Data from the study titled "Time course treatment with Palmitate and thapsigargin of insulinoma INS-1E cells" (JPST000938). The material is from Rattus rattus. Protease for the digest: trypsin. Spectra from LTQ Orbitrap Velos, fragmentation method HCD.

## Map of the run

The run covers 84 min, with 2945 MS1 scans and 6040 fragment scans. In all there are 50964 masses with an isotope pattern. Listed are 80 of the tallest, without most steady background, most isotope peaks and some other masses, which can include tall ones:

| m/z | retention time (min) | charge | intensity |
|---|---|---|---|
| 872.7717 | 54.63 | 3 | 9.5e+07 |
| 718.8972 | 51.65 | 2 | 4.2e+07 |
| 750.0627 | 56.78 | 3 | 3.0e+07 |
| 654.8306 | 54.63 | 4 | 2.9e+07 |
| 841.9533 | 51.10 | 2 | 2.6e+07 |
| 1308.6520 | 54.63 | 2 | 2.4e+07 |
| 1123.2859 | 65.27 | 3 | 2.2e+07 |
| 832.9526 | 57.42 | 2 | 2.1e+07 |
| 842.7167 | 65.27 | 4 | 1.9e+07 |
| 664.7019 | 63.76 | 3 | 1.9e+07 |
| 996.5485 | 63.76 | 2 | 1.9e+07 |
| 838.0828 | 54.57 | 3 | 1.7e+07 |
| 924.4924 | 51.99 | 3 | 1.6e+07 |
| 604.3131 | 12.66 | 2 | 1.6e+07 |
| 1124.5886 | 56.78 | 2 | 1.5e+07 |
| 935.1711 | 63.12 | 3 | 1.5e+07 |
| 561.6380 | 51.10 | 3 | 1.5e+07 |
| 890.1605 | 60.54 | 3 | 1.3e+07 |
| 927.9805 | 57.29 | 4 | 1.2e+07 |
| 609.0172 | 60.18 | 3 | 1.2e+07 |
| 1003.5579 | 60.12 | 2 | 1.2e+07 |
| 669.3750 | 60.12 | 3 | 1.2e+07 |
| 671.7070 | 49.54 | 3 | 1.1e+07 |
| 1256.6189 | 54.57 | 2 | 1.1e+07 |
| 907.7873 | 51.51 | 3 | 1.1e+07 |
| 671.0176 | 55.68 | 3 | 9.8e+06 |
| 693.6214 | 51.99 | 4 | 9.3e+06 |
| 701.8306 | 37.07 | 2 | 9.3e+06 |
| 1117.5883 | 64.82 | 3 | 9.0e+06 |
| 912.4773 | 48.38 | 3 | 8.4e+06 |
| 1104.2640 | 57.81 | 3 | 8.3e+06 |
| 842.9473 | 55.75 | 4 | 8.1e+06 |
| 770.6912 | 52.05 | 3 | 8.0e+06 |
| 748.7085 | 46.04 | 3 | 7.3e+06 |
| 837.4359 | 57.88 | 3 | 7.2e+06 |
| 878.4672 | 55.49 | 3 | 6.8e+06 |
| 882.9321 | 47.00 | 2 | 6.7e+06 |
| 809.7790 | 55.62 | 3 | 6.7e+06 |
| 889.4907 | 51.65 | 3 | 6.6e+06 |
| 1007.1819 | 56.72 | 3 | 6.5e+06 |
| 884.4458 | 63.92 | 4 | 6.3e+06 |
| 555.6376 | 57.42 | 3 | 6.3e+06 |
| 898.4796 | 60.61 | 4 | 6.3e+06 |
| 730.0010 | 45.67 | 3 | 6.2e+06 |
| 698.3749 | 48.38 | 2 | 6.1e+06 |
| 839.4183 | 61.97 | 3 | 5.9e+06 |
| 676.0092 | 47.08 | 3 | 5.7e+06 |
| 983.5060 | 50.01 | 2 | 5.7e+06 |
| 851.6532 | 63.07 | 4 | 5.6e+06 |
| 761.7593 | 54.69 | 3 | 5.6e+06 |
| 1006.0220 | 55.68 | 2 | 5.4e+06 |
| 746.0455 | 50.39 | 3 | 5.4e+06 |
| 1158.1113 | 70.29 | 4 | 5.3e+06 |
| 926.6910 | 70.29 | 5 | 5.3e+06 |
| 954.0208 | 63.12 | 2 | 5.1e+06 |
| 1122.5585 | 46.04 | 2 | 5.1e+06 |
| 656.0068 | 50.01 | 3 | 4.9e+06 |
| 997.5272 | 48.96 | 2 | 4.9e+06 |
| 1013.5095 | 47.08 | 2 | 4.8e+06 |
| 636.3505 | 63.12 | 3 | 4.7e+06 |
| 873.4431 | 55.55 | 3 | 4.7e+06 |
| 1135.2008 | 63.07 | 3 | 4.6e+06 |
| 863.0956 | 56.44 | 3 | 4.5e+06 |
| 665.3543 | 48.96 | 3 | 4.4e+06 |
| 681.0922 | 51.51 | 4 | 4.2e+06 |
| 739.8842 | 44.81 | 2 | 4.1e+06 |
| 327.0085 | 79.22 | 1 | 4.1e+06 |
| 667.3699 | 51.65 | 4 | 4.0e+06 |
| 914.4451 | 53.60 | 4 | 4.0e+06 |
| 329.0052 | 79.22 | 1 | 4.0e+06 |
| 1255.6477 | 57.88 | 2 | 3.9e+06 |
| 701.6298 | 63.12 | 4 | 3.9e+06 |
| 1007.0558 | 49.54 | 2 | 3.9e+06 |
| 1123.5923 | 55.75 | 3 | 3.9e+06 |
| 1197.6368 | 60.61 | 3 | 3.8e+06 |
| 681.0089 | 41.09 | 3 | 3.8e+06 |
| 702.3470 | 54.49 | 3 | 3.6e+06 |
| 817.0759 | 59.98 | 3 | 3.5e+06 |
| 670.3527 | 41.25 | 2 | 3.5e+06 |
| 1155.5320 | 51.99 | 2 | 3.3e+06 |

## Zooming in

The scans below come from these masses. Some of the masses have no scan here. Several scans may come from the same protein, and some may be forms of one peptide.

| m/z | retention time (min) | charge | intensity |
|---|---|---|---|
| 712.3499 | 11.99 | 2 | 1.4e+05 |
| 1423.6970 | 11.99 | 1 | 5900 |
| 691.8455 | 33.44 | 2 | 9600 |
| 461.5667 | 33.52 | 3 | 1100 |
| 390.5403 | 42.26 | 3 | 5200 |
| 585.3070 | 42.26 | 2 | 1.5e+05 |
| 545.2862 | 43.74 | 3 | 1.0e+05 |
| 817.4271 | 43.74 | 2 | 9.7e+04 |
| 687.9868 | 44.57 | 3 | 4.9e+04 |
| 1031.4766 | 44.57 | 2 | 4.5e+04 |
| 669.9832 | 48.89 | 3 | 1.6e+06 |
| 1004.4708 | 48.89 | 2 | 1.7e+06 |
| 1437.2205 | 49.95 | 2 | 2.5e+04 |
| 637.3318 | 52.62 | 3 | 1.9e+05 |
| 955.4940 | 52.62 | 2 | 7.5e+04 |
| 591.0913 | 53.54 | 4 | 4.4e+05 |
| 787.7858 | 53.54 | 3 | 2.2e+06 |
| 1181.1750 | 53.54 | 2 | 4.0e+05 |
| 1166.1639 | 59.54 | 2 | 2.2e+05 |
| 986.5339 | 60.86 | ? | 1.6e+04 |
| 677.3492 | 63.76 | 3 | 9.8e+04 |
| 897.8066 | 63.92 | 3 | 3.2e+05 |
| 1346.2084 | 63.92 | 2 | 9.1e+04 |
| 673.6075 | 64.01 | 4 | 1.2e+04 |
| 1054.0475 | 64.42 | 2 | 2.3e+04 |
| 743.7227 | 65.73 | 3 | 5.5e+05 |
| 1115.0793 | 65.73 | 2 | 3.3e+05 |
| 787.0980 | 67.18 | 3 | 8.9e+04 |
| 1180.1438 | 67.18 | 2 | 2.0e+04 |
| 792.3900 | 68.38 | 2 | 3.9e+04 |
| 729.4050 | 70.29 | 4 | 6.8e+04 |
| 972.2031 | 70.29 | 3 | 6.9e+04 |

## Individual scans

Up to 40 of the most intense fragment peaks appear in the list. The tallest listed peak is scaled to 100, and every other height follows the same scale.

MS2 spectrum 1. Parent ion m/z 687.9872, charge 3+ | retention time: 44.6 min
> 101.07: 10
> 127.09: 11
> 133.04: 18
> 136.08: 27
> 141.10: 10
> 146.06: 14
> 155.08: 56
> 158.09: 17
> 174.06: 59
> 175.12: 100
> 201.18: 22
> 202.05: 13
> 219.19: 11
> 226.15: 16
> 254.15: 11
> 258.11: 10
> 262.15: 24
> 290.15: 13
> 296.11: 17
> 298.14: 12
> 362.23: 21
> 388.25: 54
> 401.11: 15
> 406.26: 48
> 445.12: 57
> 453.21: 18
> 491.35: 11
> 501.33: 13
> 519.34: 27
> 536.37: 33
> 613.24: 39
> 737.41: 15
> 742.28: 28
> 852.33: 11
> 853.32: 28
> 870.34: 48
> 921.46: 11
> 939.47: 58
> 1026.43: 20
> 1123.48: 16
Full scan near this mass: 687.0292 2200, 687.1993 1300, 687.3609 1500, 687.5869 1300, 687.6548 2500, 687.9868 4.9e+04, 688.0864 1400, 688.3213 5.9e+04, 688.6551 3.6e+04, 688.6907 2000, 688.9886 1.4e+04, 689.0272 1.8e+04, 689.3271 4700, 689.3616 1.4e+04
Fragment annotation: 175.12 (y1 +R) | 290.15 (y2 +D) | 453.21 (y3 +Y) | 613.24 (y4 +C[+57.0215]) | 742.28 (y5 +E) | 870.34 (y6 +Q) | 1026.43 (y8 +GV) | 1123.48 (y9 +P) | 406.26 (b1 +[+304.2054]-T) | 519.34 (b2 +L) | 737.41 (b3 +W[+31.9898]) | 939.47 (b5 +SD) | 158.09 (y1-NH3) | 852.33 (y6-H2O) | 853.32 (y6-NH3) | 501.33 (b2-H2O) | 921.46 (b5-H2O) | 491.35 (a2) | 127.09 (internal-PG-CO) | 155.08 (internal-PG) | 254.15 (internal-PGV) | 258.11 (internal-QE) | 101.07 (Imm-Q) | 133.04 (Imm-C(cam)) | 136.08 (Imm-Y)
Top hit: [+304.2054]-TLW[+31.9898]SDPGVQEC[+57.0215]YDR (probable, 90%)
Protein: Guanine nucleotide-binding protein subunit alpha-11 (Gna11, Q9JID2, Rattus norvegicus)

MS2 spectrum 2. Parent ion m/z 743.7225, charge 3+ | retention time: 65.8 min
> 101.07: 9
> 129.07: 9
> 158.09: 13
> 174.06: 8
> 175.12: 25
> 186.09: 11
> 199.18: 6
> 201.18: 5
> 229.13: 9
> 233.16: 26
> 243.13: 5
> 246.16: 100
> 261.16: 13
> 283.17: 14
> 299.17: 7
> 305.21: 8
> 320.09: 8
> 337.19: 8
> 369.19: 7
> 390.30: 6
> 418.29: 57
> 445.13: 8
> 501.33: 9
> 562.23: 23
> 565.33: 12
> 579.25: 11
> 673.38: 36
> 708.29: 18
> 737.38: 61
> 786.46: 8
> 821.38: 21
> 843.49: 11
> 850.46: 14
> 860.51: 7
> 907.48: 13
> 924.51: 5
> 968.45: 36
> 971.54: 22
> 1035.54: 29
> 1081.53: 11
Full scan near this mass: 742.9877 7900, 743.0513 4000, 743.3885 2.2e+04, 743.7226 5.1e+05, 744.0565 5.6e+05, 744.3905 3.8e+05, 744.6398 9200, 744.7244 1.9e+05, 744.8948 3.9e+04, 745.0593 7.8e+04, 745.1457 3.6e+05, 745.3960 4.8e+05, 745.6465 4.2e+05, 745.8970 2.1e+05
Fragment annotation: 175.12 (y1 +R) | 246.16 (y2 +A) | 579.25 (y4 +W[+31.9898]D) | 708.29 (y5 +E) | 821.38 (y6 +L) | 968.45 (y7 +F) | 1081.53 (y8 +I) | 418.29 (b1 +[+304.2054]-L) | 565.33 (b2 +M[+15.9949]) | 737.38 (b4 +GD) | 850.46 (b5 +L) | 907.48 (b6 +G) | 1035.54 (b7 +Q) | 158.09 (y1-NH3) | 229.13 (y2-NH3) | 562.23 (y4-NH3) | 501.33 (b2-CH4SO) | 673.38 (b4-CH4SO) | 786.46 (b5-CH4SO) | 843.49 (b6-CH4SO) | 971.54 (b7-CH4SO) | 390.30 (a1) | 186.09 (internal-GQ) | 233.16 (internal-IF-CO) | 243.13 (internal-LE) | 261.16 (internal-IF) | 299.17 (internal-LGQ) | 320.09 (internal-M[+15.9949]GD) | 101.07 (Imm-Q) | 305.21 (tag ion)
Top hit: [+304.2054]-LM[+15.9949]GDLGQLIFLEW[+31.9898]DAR (probable, 90%)
Protein: NADH dehydrogenase [ubiquinone] 1 alpha subcomplex subunit 9, mitochondrial (Ndufa9, Q5BK63, Rattus norvegicus)

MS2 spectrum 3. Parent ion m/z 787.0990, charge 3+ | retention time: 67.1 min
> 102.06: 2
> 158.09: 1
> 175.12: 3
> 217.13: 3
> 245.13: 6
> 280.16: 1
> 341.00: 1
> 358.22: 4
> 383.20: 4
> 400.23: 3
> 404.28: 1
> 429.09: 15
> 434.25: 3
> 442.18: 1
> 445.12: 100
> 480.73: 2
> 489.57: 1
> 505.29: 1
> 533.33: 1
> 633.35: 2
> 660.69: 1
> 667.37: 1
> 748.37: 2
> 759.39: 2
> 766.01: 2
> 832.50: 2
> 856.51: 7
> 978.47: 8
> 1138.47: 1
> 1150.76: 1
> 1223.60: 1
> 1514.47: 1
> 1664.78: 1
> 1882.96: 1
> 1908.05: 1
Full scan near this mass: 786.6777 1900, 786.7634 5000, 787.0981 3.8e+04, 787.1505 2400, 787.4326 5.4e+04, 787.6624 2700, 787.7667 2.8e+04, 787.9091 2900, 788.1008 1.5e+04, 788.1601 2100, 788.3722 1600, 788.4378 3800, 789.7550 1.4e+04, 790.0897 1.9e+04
Fragment annotation: 175.12 (y1 +R) | 400.23 (y4 +PGA) | 856.51 (y8) | 434.25 (b1 +[+304.2054]-E) | 505.29 (b2 +A) | 633.35 (b4 +GA) | 748.37 (b5 +D) | 978.47 (b7 +TE) | 158.09 (y1-NH3) | 383.20 (y4-NH3) | 533.33 (y10-NH3^2) | 1908.05 (y19-H2O) | 102.06 (Imm-E)
Top hit: [+304.2054]-EAGADTEVAELLPFLVPGAR (probable, 90%)
Protein: Protein HGH1 homolog (Hgh1, Q6AY79, Rattus norvegicus)

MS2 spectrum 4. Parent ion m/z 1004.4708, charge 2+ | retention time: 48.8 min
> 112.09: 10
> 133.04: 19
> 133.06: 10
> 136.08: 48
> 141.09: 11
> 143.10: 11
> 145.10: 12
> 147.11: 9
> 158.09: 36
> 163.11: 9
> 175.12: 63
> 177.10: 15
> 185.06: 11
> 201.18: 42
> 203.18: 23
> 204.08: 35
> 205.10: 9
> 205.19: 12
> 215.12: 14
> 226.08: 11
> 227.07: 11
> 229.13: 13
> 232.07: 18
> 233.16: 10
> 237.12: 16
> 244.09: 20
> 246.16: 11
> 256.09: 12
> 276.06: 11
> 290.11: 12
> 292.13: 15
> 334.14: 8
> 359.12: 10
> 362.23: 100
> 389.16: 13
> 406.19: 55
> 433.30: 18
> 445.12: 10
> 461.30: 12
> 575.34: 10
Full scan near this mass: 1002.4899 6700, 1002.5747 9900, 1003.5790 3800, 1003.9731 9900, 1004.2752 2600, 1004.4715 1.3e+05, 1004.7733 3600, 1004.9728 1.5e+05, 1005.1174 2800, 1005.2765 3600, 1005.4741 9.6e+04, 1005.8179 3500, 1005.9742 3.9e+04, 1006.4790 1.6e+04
Fragment annotation: 175.12 (y1 +R) | 246.16 (y2 +A) | 406.19 (y3 +C[+57.0215]) | 362.23 (b1 +[+304.2054]-G) | 461.30 (b2 +V) | 575.34 (b3 +N) | 158.09 (y1-NH3) | 229.13 (y2-NH3) | 389.16 (y3-NH3) | 433.30 (a2) | 177.10 (internal-GF-CO) | 204.08 (internal-C[+57.0215]A-CO) | 205.10 (internal-GF) | 226.08 (internal-NE-H2O) | 232.07 (internal-C[+57.0215]A) | 244.09 (internal-NE) | 276.06 (internal-DC[+57.0215]) | 292.13 (internal-SGF) | 359.12 (internal-NED) | 112.09 (Imm-R-NH3) | 133.04 (Imm-C(cam)) | 136.08 (Imm-Y)
Top hit: [+304.2054]-GVNEDTYSGFLDC[+57.0215]AR (probable, 90%)
Protein: Mitochondrial glutamate carrier 1 (Slc25a22, A0A0G2K5L2, Rattus norvegicus)

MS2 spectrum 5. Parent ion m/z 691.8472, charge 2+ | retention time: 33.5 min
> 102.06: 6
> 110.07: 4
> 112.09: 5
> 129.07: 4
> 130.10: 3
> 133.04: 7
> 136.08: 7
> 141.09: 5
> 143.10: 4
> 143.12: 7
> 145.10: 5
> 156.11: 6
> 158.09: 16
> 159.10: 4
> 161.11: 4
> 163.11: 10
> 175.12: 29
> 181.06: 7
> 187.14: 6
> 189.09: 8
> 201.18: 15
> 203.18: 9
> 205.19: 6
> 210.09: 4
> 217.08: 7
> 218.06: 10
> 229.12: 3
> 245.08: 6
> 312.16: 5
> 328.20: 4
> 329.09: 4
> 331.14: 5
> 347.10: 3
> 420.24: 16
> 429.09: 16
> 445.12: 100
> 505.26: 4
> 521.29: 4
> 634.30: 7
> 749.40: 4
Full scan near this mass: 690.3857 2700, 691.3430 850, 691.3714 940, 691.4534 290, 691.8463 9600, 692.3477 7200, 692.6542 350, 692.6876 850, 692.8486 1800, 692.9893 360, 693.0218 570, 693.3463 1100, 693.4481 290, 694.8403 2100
Fragment annotation: 175.12 (y1 +R) | 505.26 (y4 +C[+57.0215]GL) | 634.30 (y5 +E) | 420.24 (b1 +[+304.2054]-D) | 521.29 (b2 +T) | 749.40 (b4 +LD) | 158.09 (y1-NH3) | 328.20 (y3-NH3) | 329.09 (internal-EC[+57.0215]G-H2O) | 331.14 (internal-C[+57.0215]GL) | 347.10 (internal-EC[+57.0215]G) | 102.06 (Imm-E) | 112.09 (Imm-R-NH3) | 133.04 (Imm-C(cam))
Top hit: [+304.2054]-DTLDEC[+57.0215]GLR (secure, 99%)
Protein: Dmx-like 2 (Dmxl2, F1M3W5, Rattus norvegicus)

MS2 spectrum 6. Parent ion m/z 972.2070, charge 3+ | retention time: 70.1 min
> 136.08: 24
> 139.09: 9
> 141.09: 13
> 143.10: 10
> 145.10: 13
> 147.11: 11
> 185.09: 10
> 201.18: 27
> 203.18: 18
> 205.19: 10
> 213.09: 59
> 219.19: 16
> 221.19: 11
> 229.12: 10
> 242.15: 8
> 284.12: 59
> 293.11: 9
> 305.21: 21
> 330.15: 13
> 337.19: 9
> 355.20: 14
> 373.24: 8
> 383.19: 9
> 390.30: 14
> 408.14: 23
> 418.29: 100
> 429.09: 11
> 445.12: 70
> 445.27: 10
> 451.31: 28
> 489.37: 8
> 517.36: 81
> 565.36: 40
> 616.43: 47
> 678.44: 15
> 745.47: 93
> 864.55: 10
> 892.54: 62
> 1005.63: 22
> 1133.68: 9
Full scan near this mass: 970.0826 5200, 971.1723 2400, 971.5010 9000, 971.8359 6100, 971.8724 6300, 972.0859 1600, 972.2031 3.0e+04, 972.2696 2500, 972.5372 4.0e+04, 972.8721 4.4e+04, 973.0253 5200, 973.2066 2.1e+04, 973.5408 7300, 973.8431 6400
Fragment annotation: 451.31 (y1 +K[+304.2054]) | 565.36 (y2 +N) | 678.44 (y3 +I) | 418.29 (b1 +[+304.2054]-I) | 517.36 (b2 +V) | 616.43 (b3 +V) | 745.47 (b4 +E) | 892.54 (b5 +F) | 1005.63 (b6 +L) | 1133.68 (b7 +Q) | 445.27 (y5-NH3^2) | 390.30 (a1) | 489.37 (a2) | 864.55 (a5) | 185.09 (internal-PD-CO) | 213.09 (internal-PD) | 229.12 (internal-VE) | 242.15 (internal-LQ) | 284.12 (internal-PDA) | 293.11 (internal-YE) | 383.19 (internal-PDAV) | 408.14 (internal-YED) | 136.08 (Imm-Y) | 305.21 (tag ion)
Top hit: [+304.2054]-IVVEFLQSNPDAVYEDLINK[+304.2054] (secure, 99%)
Protein: DNA (cytosine-5)-methyltransferase 1 (Dnmt1, Q9Z330, Rattus norvegicus)

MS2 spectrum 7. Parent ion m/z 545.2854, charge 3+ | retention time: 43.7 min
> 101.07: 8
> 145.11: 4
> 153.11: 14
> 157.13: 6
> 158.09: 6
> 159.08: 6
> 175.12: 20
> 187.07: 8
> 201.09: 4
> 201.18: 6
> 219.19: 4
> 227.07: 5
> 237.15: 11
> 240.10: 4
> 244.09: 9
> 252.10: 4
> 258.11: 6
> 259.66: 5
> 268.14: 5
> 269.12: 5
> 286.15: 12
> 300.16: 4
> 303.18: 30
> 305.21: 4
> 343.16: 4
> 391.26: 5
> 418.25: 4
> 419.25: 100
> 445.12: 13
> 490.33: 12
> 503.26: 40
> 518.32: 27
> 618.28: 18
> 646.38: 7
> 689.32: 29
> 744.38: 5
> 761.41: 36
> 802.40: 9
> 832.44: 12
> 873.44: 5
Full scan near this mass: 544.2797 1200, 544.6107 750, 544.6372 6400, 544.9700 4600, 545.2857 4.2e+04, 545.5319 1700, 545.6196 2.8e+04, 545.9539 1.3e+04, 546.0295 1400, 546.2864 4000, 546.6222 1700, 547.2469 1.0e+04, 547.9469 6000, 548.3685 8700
Fragment annotation: 175.12 (y1 +R) | 303.18 (y2 +Q) | 503.26 (y4 +AE) | 618.28 (y5 +D) | 689.32 (y6 +A) | 802.40 (y7 +I) | 873.44 (y8 +A) | 419.25 (b1 +[+304.2054]-N) | 518.32 (b2 +V) | 646.38 (b3 +Q) | 761.41 (b4 +D) | 832.44 (b5 +A) | 158.09 (y1-NH3) | 286.15 (y2-NH3) | 744.38 (b4-NH3) | 391.26 (a1) | 490.33 (a2) | 159.08 (internal-DA-CO) | 187.07 (internal-DA) | 201.09 (internal-AE) | 240.10 (internal-EQ-H2O) | 244.09 (internal-QD) | 258.11 (internal-EQ) | 300.16 (internal-DAI) | 343.16 (internal-VQD) | 101.07 (Imm-Q) | 305.21 (tag ion)
Top hit: [+304.2054]-NVQDAIADAEQR (secure, 99%)
Protein: Keratin, type II cytoskeletal 2 epidermal (KRT2, P35908, Homo sapiens) (or a close relative), a common contaminant

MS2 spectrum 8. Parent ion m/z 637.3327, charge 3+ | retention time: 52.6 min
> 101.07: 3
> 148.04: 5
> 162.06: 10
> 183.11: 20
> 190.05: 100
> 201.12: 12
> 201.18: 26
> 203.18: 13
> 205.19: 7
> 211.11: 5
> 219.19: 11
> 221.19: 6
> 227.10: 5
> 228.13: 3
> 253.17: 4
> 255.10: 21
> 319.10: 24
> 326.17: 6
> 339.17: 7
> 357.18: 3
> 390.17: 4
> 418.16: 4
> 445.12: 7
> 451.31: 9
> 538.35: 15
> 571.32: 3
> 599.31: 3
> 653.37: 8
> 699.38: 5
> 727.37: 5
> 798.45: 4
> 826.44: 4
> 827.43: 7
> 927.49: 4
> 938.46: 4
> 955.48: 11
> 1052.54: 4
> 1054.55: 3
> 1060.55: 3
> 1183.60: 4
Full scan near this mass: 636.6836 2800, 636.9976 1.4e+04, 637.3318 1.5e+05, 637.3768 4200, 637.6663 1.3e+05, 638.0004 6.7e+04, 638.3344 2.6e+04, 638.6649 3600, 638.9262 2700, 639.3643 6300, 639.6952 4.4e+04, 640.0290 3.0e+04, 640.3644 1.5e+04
Fragment annotation: 451.31 (y1 +K[+304.2054]) | 538.35 (y2 +S) | 653.37 (y3 +D) | 190.05 (b1 +[+42.0106]-M[+15.9949]) | 319.10 (b2 +E) | 418.16 (b3 +V) | 255.10 (b2-CH4SO) | 162.06 (a1) | 390.17 (a3) | 955.48 (precursor^2) | 228.13 (internal-VQ) | 339.17 (internal-EVQ-H2O) | 357.18 (internal-EVQ) | 101.07 (Imm-Q)
Top hit: [+42.0106]-M[+15.9949]EVQALREELDSK[+304.2054] (secure, 99%)
Protein: Vacuolar ATPase assembly protein VMA22 (Ccdc115, F7FFC1, Rattus norvegicus)

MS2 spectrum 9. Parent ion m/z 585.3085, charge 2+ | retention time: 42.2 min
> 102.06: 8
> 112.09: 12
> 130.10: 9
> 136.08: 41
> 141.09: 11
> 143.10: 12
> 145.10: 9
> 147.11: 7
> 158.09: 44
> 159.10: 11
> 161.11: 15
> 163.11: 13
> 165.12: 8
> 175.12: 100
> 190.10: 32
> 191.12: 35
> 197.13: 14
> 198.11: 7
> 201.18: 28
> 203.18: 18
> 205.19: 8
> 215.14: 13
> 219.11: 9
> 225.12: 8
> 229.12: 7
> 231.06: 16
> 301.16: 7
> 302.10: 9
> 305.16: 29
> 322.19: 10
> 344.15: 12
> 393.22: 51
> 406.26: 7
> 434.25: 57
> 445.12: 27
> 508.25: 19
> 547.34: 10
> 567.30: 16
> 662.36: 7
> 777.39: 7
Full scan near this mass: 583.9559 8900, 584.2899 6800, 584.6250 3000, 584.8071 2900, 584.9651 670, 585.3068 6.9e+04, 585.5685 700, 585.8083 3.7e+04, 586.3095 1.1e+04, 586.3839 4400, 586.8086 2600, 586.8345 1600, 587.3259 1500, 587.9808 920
Fragment annotation: 175.12 (y1 +R) | 322.19 (y2 +F) | 393.22 (y3 +A) | 508.25 (y4 +D) | 434.25 (b1 +[+304.2054]-E) | 547.34 (b2 +L) | 662.36 (b3 +D) | 777.39 (b4 +D) | 158.09 (y1-NH3) | 305.16 (y2-NH3) | 406.26 (a1) | 191.12 (internal-AF-CO) | 219.11 (internal-AF) | 229.12 (internal-LD) | 231.06 (internal-DD) | 302.10 (internal-DDA) | 344.15 (internal-LDD) | 102.06 (Imm-E) | 112.09 (Imm-R-NH3)
Top hit: [+304.2054]-ELDDAFR (secure, 99%)
Protein: Serine/threonine-protein kinase MRCK alpha (Cdc42bpa, O54874, Rattus norvegicus)

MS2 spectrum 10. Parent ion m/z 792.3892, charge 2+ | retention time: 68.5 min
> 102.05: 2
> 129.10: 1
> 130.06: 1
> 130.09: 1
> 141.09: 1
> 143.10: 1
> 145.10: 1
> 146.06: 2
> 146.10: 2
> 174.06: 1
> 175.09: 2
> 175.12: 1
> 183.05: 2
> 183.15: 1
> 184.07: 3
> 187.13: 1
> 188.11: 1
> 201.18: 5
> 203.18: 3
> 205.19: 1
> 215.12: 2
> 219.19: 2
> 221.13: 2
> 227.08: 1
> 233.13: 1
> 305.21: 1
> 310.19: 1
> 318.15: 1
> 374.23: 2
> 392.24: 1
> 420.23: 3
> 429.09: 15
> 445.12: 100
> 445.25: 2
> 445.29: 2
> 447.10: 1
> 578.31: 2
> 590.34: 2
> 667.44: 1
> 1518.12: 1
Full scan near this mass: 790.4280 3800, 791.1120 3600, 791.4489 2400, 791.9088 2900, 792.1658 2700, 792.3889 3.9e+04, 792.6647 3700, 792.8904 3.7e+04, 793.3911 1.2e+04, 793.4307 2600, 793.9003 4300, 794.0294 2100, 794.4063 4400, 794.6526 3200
Fragment annotation: no assignments
Top hit: unassigned

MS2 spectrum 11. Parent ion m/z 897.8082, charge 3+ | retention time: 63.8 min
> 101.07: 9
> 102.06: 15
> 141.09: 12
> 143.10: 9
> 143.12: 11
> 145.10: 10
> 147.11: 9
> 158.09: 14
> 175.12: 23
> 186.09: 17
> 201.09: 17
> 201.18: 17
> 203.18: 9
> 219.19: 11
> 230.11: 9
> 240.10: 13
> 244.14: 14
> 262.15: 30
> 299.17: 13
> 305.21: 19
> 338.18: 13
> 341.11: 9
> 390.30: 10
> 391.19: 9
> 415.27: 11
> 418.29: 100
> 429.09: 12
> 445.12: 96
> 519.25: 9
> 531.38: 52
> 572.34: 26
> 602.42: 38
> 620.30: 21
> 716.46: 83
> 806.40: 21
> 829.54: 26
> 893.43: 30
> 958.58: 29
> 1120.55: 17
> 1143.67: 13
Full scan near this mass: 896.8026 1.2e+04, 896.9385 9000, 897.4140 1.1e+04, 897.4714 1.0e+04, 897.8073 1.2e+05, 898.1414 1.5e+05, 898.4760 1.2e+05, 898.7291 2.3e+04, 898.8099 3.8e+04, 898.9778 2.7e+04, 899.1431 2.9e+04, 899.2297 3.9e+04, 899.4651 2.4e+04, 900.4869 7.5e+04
Fragment annotation: 175.12 (y1 +R) | 262.15 (y2 +S) | 391.19 (y3 +E) | 519.25 (y4 +Q) | 620.30 (y5 +T) | 806.40 (y7 +SV) | 893.43 (y8 +S) | 1120.55 (y11 +GGL) | 418.29 (b1 +[+304.2054]-I) | 531.38 (b2 +L) | 602.42 (b3 +A) | 716.46 (b4 +N) | 829.54 (b5 +L) | 958.58 (b6 +E) | 1143.67 (b8 +QG) | 158.09 (y1-NH3) | 244.14 (y2-H2O) | 390.30 (a1) | 186.09 (internal-AN) | 201.09 (internal-AE) | 230.11 (internal-TQ) | 299.17 (internal-LAN) | 101.07 (Imm-Q) | 102.06 (Imm-E) | 305.21 (tag ion)
Top hit: [+304.2054]-ILANLEQGLAEDGGLSSVTQESR (secure, 99%)
Protein: Trafficking protein particle complex subunit 12 (Trappc12, D3ZE49, Rattus norvegicus)

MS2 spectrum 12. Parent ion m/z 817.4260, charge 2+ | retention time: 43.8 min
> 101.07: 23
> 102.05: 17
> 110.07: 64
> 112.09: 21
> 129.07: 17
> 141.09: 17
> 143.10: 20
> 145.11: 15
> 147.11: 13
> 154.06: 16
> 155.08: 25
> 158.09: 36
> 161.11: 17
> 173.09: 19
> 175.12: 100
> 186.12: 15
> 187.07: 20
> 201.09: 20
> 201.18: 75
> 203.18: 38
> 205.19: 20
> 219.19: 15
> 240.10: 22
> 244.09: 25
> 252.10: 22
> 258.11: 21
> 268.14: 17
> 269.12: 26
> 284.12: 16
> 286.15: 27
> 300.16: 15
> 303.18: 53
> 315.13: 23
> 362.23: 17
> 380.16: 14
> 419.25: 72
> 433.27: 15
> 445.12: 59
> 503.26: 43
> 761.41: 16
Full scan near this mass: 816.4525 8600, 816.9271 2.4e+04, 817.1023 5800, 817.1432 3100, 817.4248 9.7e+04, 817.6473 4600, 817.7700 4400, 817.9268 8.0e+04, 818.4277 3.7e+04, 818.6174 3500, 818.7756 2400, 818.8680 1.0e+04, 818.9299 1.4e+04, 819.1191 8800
The same neutral mass as scan 7, at another charge and at about the same time. Recurring here: that scan's b1, b4, y1, y2 and y4.
Fragment annotation: 175.12 (y1 +R) | 303.18 (y2 +Q) | 503.26 (y4 +AE) | 419.25 (b1 +[+304.2054]-N) | 761.41 (b4 +VQD) | 158.09 (y1-NH3) | 286.15 (y2-NH3) | 258.11 (internal-ADA) | 300.16 (internal-DAI) | 315.13 (internal-QDA) | 101.07 (Imm-Q) | 102.05 (Imm-E) | 112.09 (Imm-R-NH3)
Top hit: [+304.2054]-NVQDAIADAEQR (probable, 90%)
Protein: Keratin, type II cytoskeletal 2 epidermal (KRT2, P35908, Homo sapiens) (or a close relative), a common contaminant

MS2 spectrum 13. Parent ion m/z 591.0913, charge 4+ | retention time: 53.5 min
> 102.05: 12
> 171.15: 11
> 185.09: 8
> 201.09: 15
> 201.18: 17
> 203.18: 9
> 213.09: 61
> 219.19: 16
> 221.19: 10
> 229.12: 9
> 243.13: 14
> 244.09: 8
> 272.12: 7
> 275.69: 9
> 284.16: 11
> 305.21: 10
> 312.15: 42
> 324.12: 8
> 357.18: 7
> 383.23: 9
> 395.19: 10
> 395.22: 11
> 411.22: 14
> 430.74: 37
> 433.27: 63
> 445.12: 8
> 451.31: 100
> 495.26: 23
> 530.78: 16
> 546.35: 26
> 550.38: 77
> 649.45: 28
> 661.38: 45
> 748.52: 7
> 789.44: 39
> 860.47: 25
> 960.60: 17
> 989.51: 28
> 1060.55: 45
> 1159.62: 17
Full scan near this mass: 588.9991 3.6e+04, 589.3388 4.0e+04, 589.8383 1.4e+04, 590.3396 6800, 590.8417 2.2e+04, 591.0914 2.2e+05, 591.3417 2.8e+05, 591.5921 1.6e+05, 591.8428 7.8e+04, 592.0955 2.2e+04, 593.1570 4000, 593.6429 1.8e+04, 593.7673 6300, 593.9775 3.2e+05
Fragment annotation: 451.31 (y1 +K[+304.2054]) | 550.38 (y2 +V) | 275.69 (y2^2) | 649.45 (y3 +V) | 748.52 (y4 +V) | 960.60 (y6 +PD) | 433.27 (b1 +[+304.2054]-Q) | 546.35 (b2 +L) | 661.38 (b3 +D) | 789.44 (b4 +Q) | 860.47 (b5 +A) | 989.51 (b6 +E) | 1060.55 (b7 +A) | 1159.62 (b8 +V) | 185.09 (internal-PD-CO) | 201.09 (internal-AE) | 213.09 (internal-PD) | 229.12 (internal-LD) | 243.13 (internal-LE) | 244.09 (internal-DQ) | 272.12 (internal-AEA) | 312.15 (internal-PDV) | 357.18 (internal-LDQ) | 411.22 (internal-PDVV) | 102.05 (Imm-E) | 305.21 (tag ion)
Top hit: [+304.2054]-QLDQAEAVLEPDVVVK[+304.2054] (secure, 99%)
Protein: Selenoprotein S (Selenos, Q8VHV8, Rattus norvegicus)

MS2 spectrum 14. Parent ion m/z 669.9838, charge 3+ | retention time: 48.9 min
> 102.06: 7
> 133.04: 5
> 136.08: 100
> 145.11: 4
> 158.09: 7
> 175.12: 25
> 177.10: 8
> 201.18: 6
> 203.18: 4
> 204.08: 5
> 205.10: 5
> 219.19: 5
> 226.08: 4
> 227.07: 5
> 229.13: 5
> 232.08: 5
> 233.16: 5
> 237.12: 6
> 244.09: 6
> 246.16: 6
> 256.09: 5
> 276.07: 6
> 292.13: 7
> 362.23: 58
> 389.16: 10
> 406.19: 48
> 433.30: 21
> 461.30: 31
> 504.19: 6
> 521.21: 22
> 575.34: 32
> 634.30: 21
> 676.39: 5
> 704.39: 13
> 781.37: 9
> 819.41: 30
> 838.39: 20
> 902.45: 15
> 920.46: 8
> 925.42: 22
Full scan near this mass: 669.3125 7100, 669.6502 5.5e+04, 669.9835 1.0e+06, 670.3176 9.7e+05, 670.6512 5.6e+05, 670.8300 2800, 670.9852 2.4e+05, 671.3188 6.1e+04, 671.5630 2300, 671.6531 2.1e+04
The same neutral mass as scan 4, at another charge and at about the same time. Recurring here: that scan's b1, b2, b3, y1, y2 and y3.
Fragment annotation: 175.12 (y1 +R) | 246.16 (y2 +A) | 406.19 (y3 +C[+57.0215]) | 521.21 (y4 +D) | 634.30 (y5 +L) | 781.37 (y6 +F) | 838.39 (y7 +G) | 925.42 (y8 +S) | 362.23 (b1 +[+304.2054]-G) | 461.30 (b2 +V) | 575.34 (b3 +N) | 704.39 (b4 +E) | 819.41 (b5 +D) | 920.46 (b6 +T) | 158.09 (y1-NH3) | 229.13 (y2-NH3) | 389.16 (y3-NH3) | 504.19 (y4-NH3) | 902.45 (b6-H2O) | 433.30 (a2) | 676.39 (a4) | 177.10 (internal-GF-CO) | 204.08 (internal-C[+57.0215]A-CO) | 205.10 (internal-GF) | 226.08 (internal-NE-H2O) | 232.08 (internal-C[+57.0215]A) | 244.09 (internal-NE) | 276.07 (internal-DC[+57.0215]) | 292.13 (internal-SGF) | 102.06 (Imm-E) | 133.04 (Imm-C(cam)) | 136.08 (Imm-Y)
Top hit: [+304.2054]-GVNEDTYSGFLDC[+57.0215]AR (secure, 99%)
Protein: Mitochondrial glutamate carrier 1 (Slc25a22, A0A0G2K5L2, Rattus norvegicus)

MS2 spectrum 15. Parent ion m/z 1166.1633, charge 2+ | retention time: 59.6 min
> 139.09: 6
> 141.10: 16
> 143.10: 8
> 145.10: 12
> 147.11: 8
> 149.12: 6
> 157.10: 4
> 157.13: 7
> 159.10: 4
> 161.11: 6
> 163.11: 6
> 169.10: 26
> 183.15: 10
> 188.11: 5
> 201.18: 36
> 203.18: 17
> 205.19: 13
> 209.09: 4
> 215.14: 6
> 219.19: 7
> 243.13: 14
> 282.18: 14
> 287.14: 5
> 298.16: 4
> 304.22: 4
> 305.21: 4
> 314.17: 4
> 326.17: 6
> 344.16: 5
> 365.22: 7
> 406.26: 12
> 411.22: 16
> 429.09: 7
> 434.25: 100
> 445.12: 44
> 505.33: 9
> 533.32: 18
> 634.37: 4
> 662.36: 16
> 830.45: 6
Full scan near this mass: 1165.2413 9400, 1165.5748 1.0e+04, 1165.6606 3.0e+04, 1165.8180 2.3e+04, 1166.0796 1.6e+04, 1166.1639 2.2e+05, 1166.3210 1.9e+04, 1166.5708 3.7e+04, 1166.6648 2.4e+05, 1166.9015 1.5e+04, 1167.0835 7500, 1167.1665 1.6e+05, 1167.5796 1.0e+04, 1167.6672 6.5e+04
Fragment annotation: 434.25 (b1 +[+304.2054]-E) | 533.32 (b2 +V) | 662.36 (b3 +E) | 830.45 (b5 +PA) | 406.26 (a1) | 505.33 (a2) | 634.37 (a3) | 282.18 (internal-PAL) | 314.17 (internal-ALE) | 326.17 (internal-VEP) | 411.22 (internal-EPAL) | 305.21 (tag ion)
Top hit: [+304.2054]-EVEPALELLEPIDQK[+304.2054] (favoured, 75%)
Protein: Rab GDP dissociation inhibitor alpha (Gdi1, P50398, Rattus norvegicus), if the peptide is right

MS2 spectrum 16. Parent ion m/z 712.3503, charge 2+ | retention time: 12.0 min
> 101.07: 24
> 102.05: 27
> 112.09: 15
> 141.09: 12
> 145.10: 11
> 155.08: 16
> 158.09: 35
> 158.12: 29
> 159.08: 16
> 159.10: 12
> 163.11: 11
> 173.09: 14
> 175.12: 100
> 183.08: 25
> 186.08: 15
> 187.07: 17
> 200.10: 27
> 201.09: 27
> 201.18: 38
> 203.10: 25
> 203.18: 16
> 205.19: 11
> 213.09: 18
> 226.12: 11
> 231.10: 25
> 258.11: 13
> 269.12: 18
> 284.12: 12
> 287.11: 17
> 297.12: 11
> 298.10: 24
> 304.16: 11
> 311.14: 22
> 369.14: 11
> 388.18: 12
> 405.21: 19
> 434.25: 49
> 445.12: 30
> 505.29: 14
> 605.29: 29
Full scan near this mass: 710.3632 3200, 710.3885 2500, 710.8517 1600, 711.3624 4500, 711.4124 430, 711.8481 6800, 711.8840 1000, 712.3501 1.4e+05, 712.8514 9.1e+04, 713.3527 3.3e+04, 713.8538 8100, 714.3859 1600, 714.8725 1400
Fragment annotation: 175.12 (y1 +R) | 304.16 (y2 +E) | 405.21 (y3 +T) | 605.29 (y5 +AE) | 434.25 (b1 +[+304.2054]-E) | 505.29 (b2 +A) | 158.09 (y1-NH3) | 388.18 (y3-NH3) | 258.11 (internal-ADA) | 101.07 (Imm-Q) | 102.05 (Imm-E) | 112.09 (Imm-R-NH3)
Top hit: [+304.2054]-EAQADAETER (secure, 99%)
Protein: 1-phosphatidylinositol 4,5-bisphosphate phosphodiesterase beta-3 (Plcb3, Q99JE6, Rattus norvegicus)

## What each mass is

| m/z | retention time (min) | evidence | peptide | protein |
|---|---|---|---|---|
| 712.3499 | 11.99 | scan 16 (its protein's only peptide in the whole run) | [+304.2054]-EAQADAETER | Plcb3 (rests on one peptide) |
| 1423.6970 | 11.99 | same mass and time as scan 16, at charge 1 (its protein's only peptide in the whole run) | [+304.2054]-EAQADAETER | Plcb3 (rests on one peptide) |
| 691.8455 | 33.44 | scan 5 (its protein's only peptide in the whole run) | [+304.2054]-DTLDEC[+57.0215]GLR | Dmxl2 (rests on one peptide) |
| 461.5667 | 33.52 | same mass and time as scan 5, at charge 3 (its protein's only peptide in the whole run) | [+304.2054]-DTLDEC[+57.0215]GLR | Dmxl2 (rests on one peptide) |
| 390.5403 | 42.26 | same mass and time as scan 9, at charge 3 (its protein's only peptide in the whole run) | [+304.2054]-ELDDAFR | Cdc42bpa (rests on one peptide) |
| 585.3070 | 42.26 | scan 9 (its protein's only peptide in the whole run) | [+304.2054]-ELDDAFR | Cdc42bpa (rests on one peptide) |
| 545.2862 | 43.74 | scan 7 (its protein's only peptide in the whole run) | [+304.2054]-NVQDAIADAEQR | KRT2 of Homo sapiens (or a close relative), a contaminant (rests on one peptide) |
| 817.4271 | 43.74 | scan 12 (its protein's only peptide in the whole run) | [+304.2054]-NVQDAIADAEQR | KRT2 of Homo sapiens (or a close relative), a contaminant (rests on one peptide) |
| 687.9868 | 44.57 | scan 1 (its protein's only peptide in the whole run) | [+304.2054]-TLW[+31.9898]SDPGVQEC[+57.0215]YDR | Gna11 (rests on one peptide) |
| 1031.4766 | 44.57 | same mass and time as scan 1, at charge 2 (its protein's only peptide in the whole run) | [+304.2054]-TLW[+31.9898]SDPGVQEC[+57.0215]YDR | Gna11 (rests on one peptide) |
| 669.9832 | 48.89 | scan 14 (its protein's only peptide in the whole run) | [+304.2054]-GVNEDTYSGFLDC[+57.0215]AR | Slc25a22 (rests on one peptide) |
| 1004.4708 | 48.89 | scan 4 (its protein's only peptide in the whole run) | [+304.2054]-GVNEDTYSGFLDC[+57.0215]AR | Slc25a22 (rests on one peptide) |
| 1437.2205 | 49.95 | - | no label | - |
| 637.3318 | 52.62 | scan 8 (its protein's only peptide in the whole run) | [+42.0106]-M[+15.9949]EVQALREELDSK[+304.2054] | Ccdc115 (rests on one peptide) |
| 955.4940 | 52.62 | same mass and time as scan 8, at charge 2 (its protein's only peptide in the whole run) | [+42.0106]-M[+15.9949]EVQALREELDSK[+304.2054] | Ccdc115 (rests on one peptide) |
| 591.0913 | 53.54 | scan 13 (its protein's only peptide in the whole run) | [+304.2054]-QLDQAEAVLEPDVVVK[+304.2054] | Selenos (rests on one peptide) |
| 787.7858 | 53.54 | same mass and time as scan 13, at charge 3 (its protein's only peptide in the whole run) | [+304.2054]-QLDQAEAVLEPDVVVK[+304.2054] | Selenos (rests on one peptide) |
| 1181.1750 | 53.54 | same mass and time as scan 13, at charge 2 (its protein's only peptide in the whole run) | [+304.2054]-QLDQAEAVLEPDVVVK[+304.2054] | Selenos (rests on one peptide) |
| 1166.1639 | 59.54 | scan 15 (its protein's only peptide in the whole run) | [+304.2054]-EVEPALELLEPIDQK[+304.2054] (uncertain) | Gdi1, if the peptide is right (rests on one peptide) |
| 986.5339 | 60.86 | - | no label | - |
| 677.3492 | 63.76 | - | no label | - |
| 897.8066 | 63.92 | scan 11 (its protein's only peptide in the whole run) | [+304.2054]-ILANLEQGLAEDGGLSSVTQESR | Trappc12 (rests on one peptide) |
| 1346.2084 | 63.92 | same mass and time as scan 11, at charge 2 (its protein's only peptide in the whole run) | [+304.2054]-ILANLEQGLAEDGGLSSVTQESR | Trappc12 (rests on one peptide) |
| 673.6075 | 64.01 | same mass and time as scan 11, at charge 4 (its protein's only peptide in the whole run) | [+304.2054]-ILANLEQGLAEDGGLSSVTQESR | Trappc12 (rests on one peptide) |
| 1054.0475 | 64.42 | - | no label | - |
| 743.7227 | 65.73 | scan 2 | [+304.2054]-LM[+15.9949]GDLGQLIFLEW[+31.9898]DAR | Ndufa9 |
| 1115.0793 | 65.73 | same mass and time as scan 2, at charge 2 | [+304.2054]-LM[+15.9949]GDLGQLIFLEW[+31.9898]DAR | Ndufa9 |
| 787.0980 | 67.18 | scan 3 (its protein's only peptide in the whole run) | [+304.2054]-EAGADTEVAELLPFLVPGAR | Hgh1 (rests on one peptide) |
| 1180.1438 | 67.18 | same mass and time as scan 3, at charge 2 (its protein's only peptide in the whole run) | [+304.2054]-EAGADTEVAELLPFLVPGAR | Hgh1 (rests on one peptide) |
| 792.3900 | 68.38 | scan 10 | no label | - |
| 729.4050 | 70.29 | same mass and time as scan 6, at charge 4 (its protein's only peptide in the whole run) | [+304.2054]-IVVEFLQSNPDAVYEDLINK[+304.2054] | Dnmt1 (rests on one peptide) |
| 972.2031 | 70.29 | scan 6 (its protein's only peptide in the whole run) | [+304.2054]-IVVEFLQSNPDAVYEDLINK[+304.2054] | Dnmt1 (rests on one peptide) |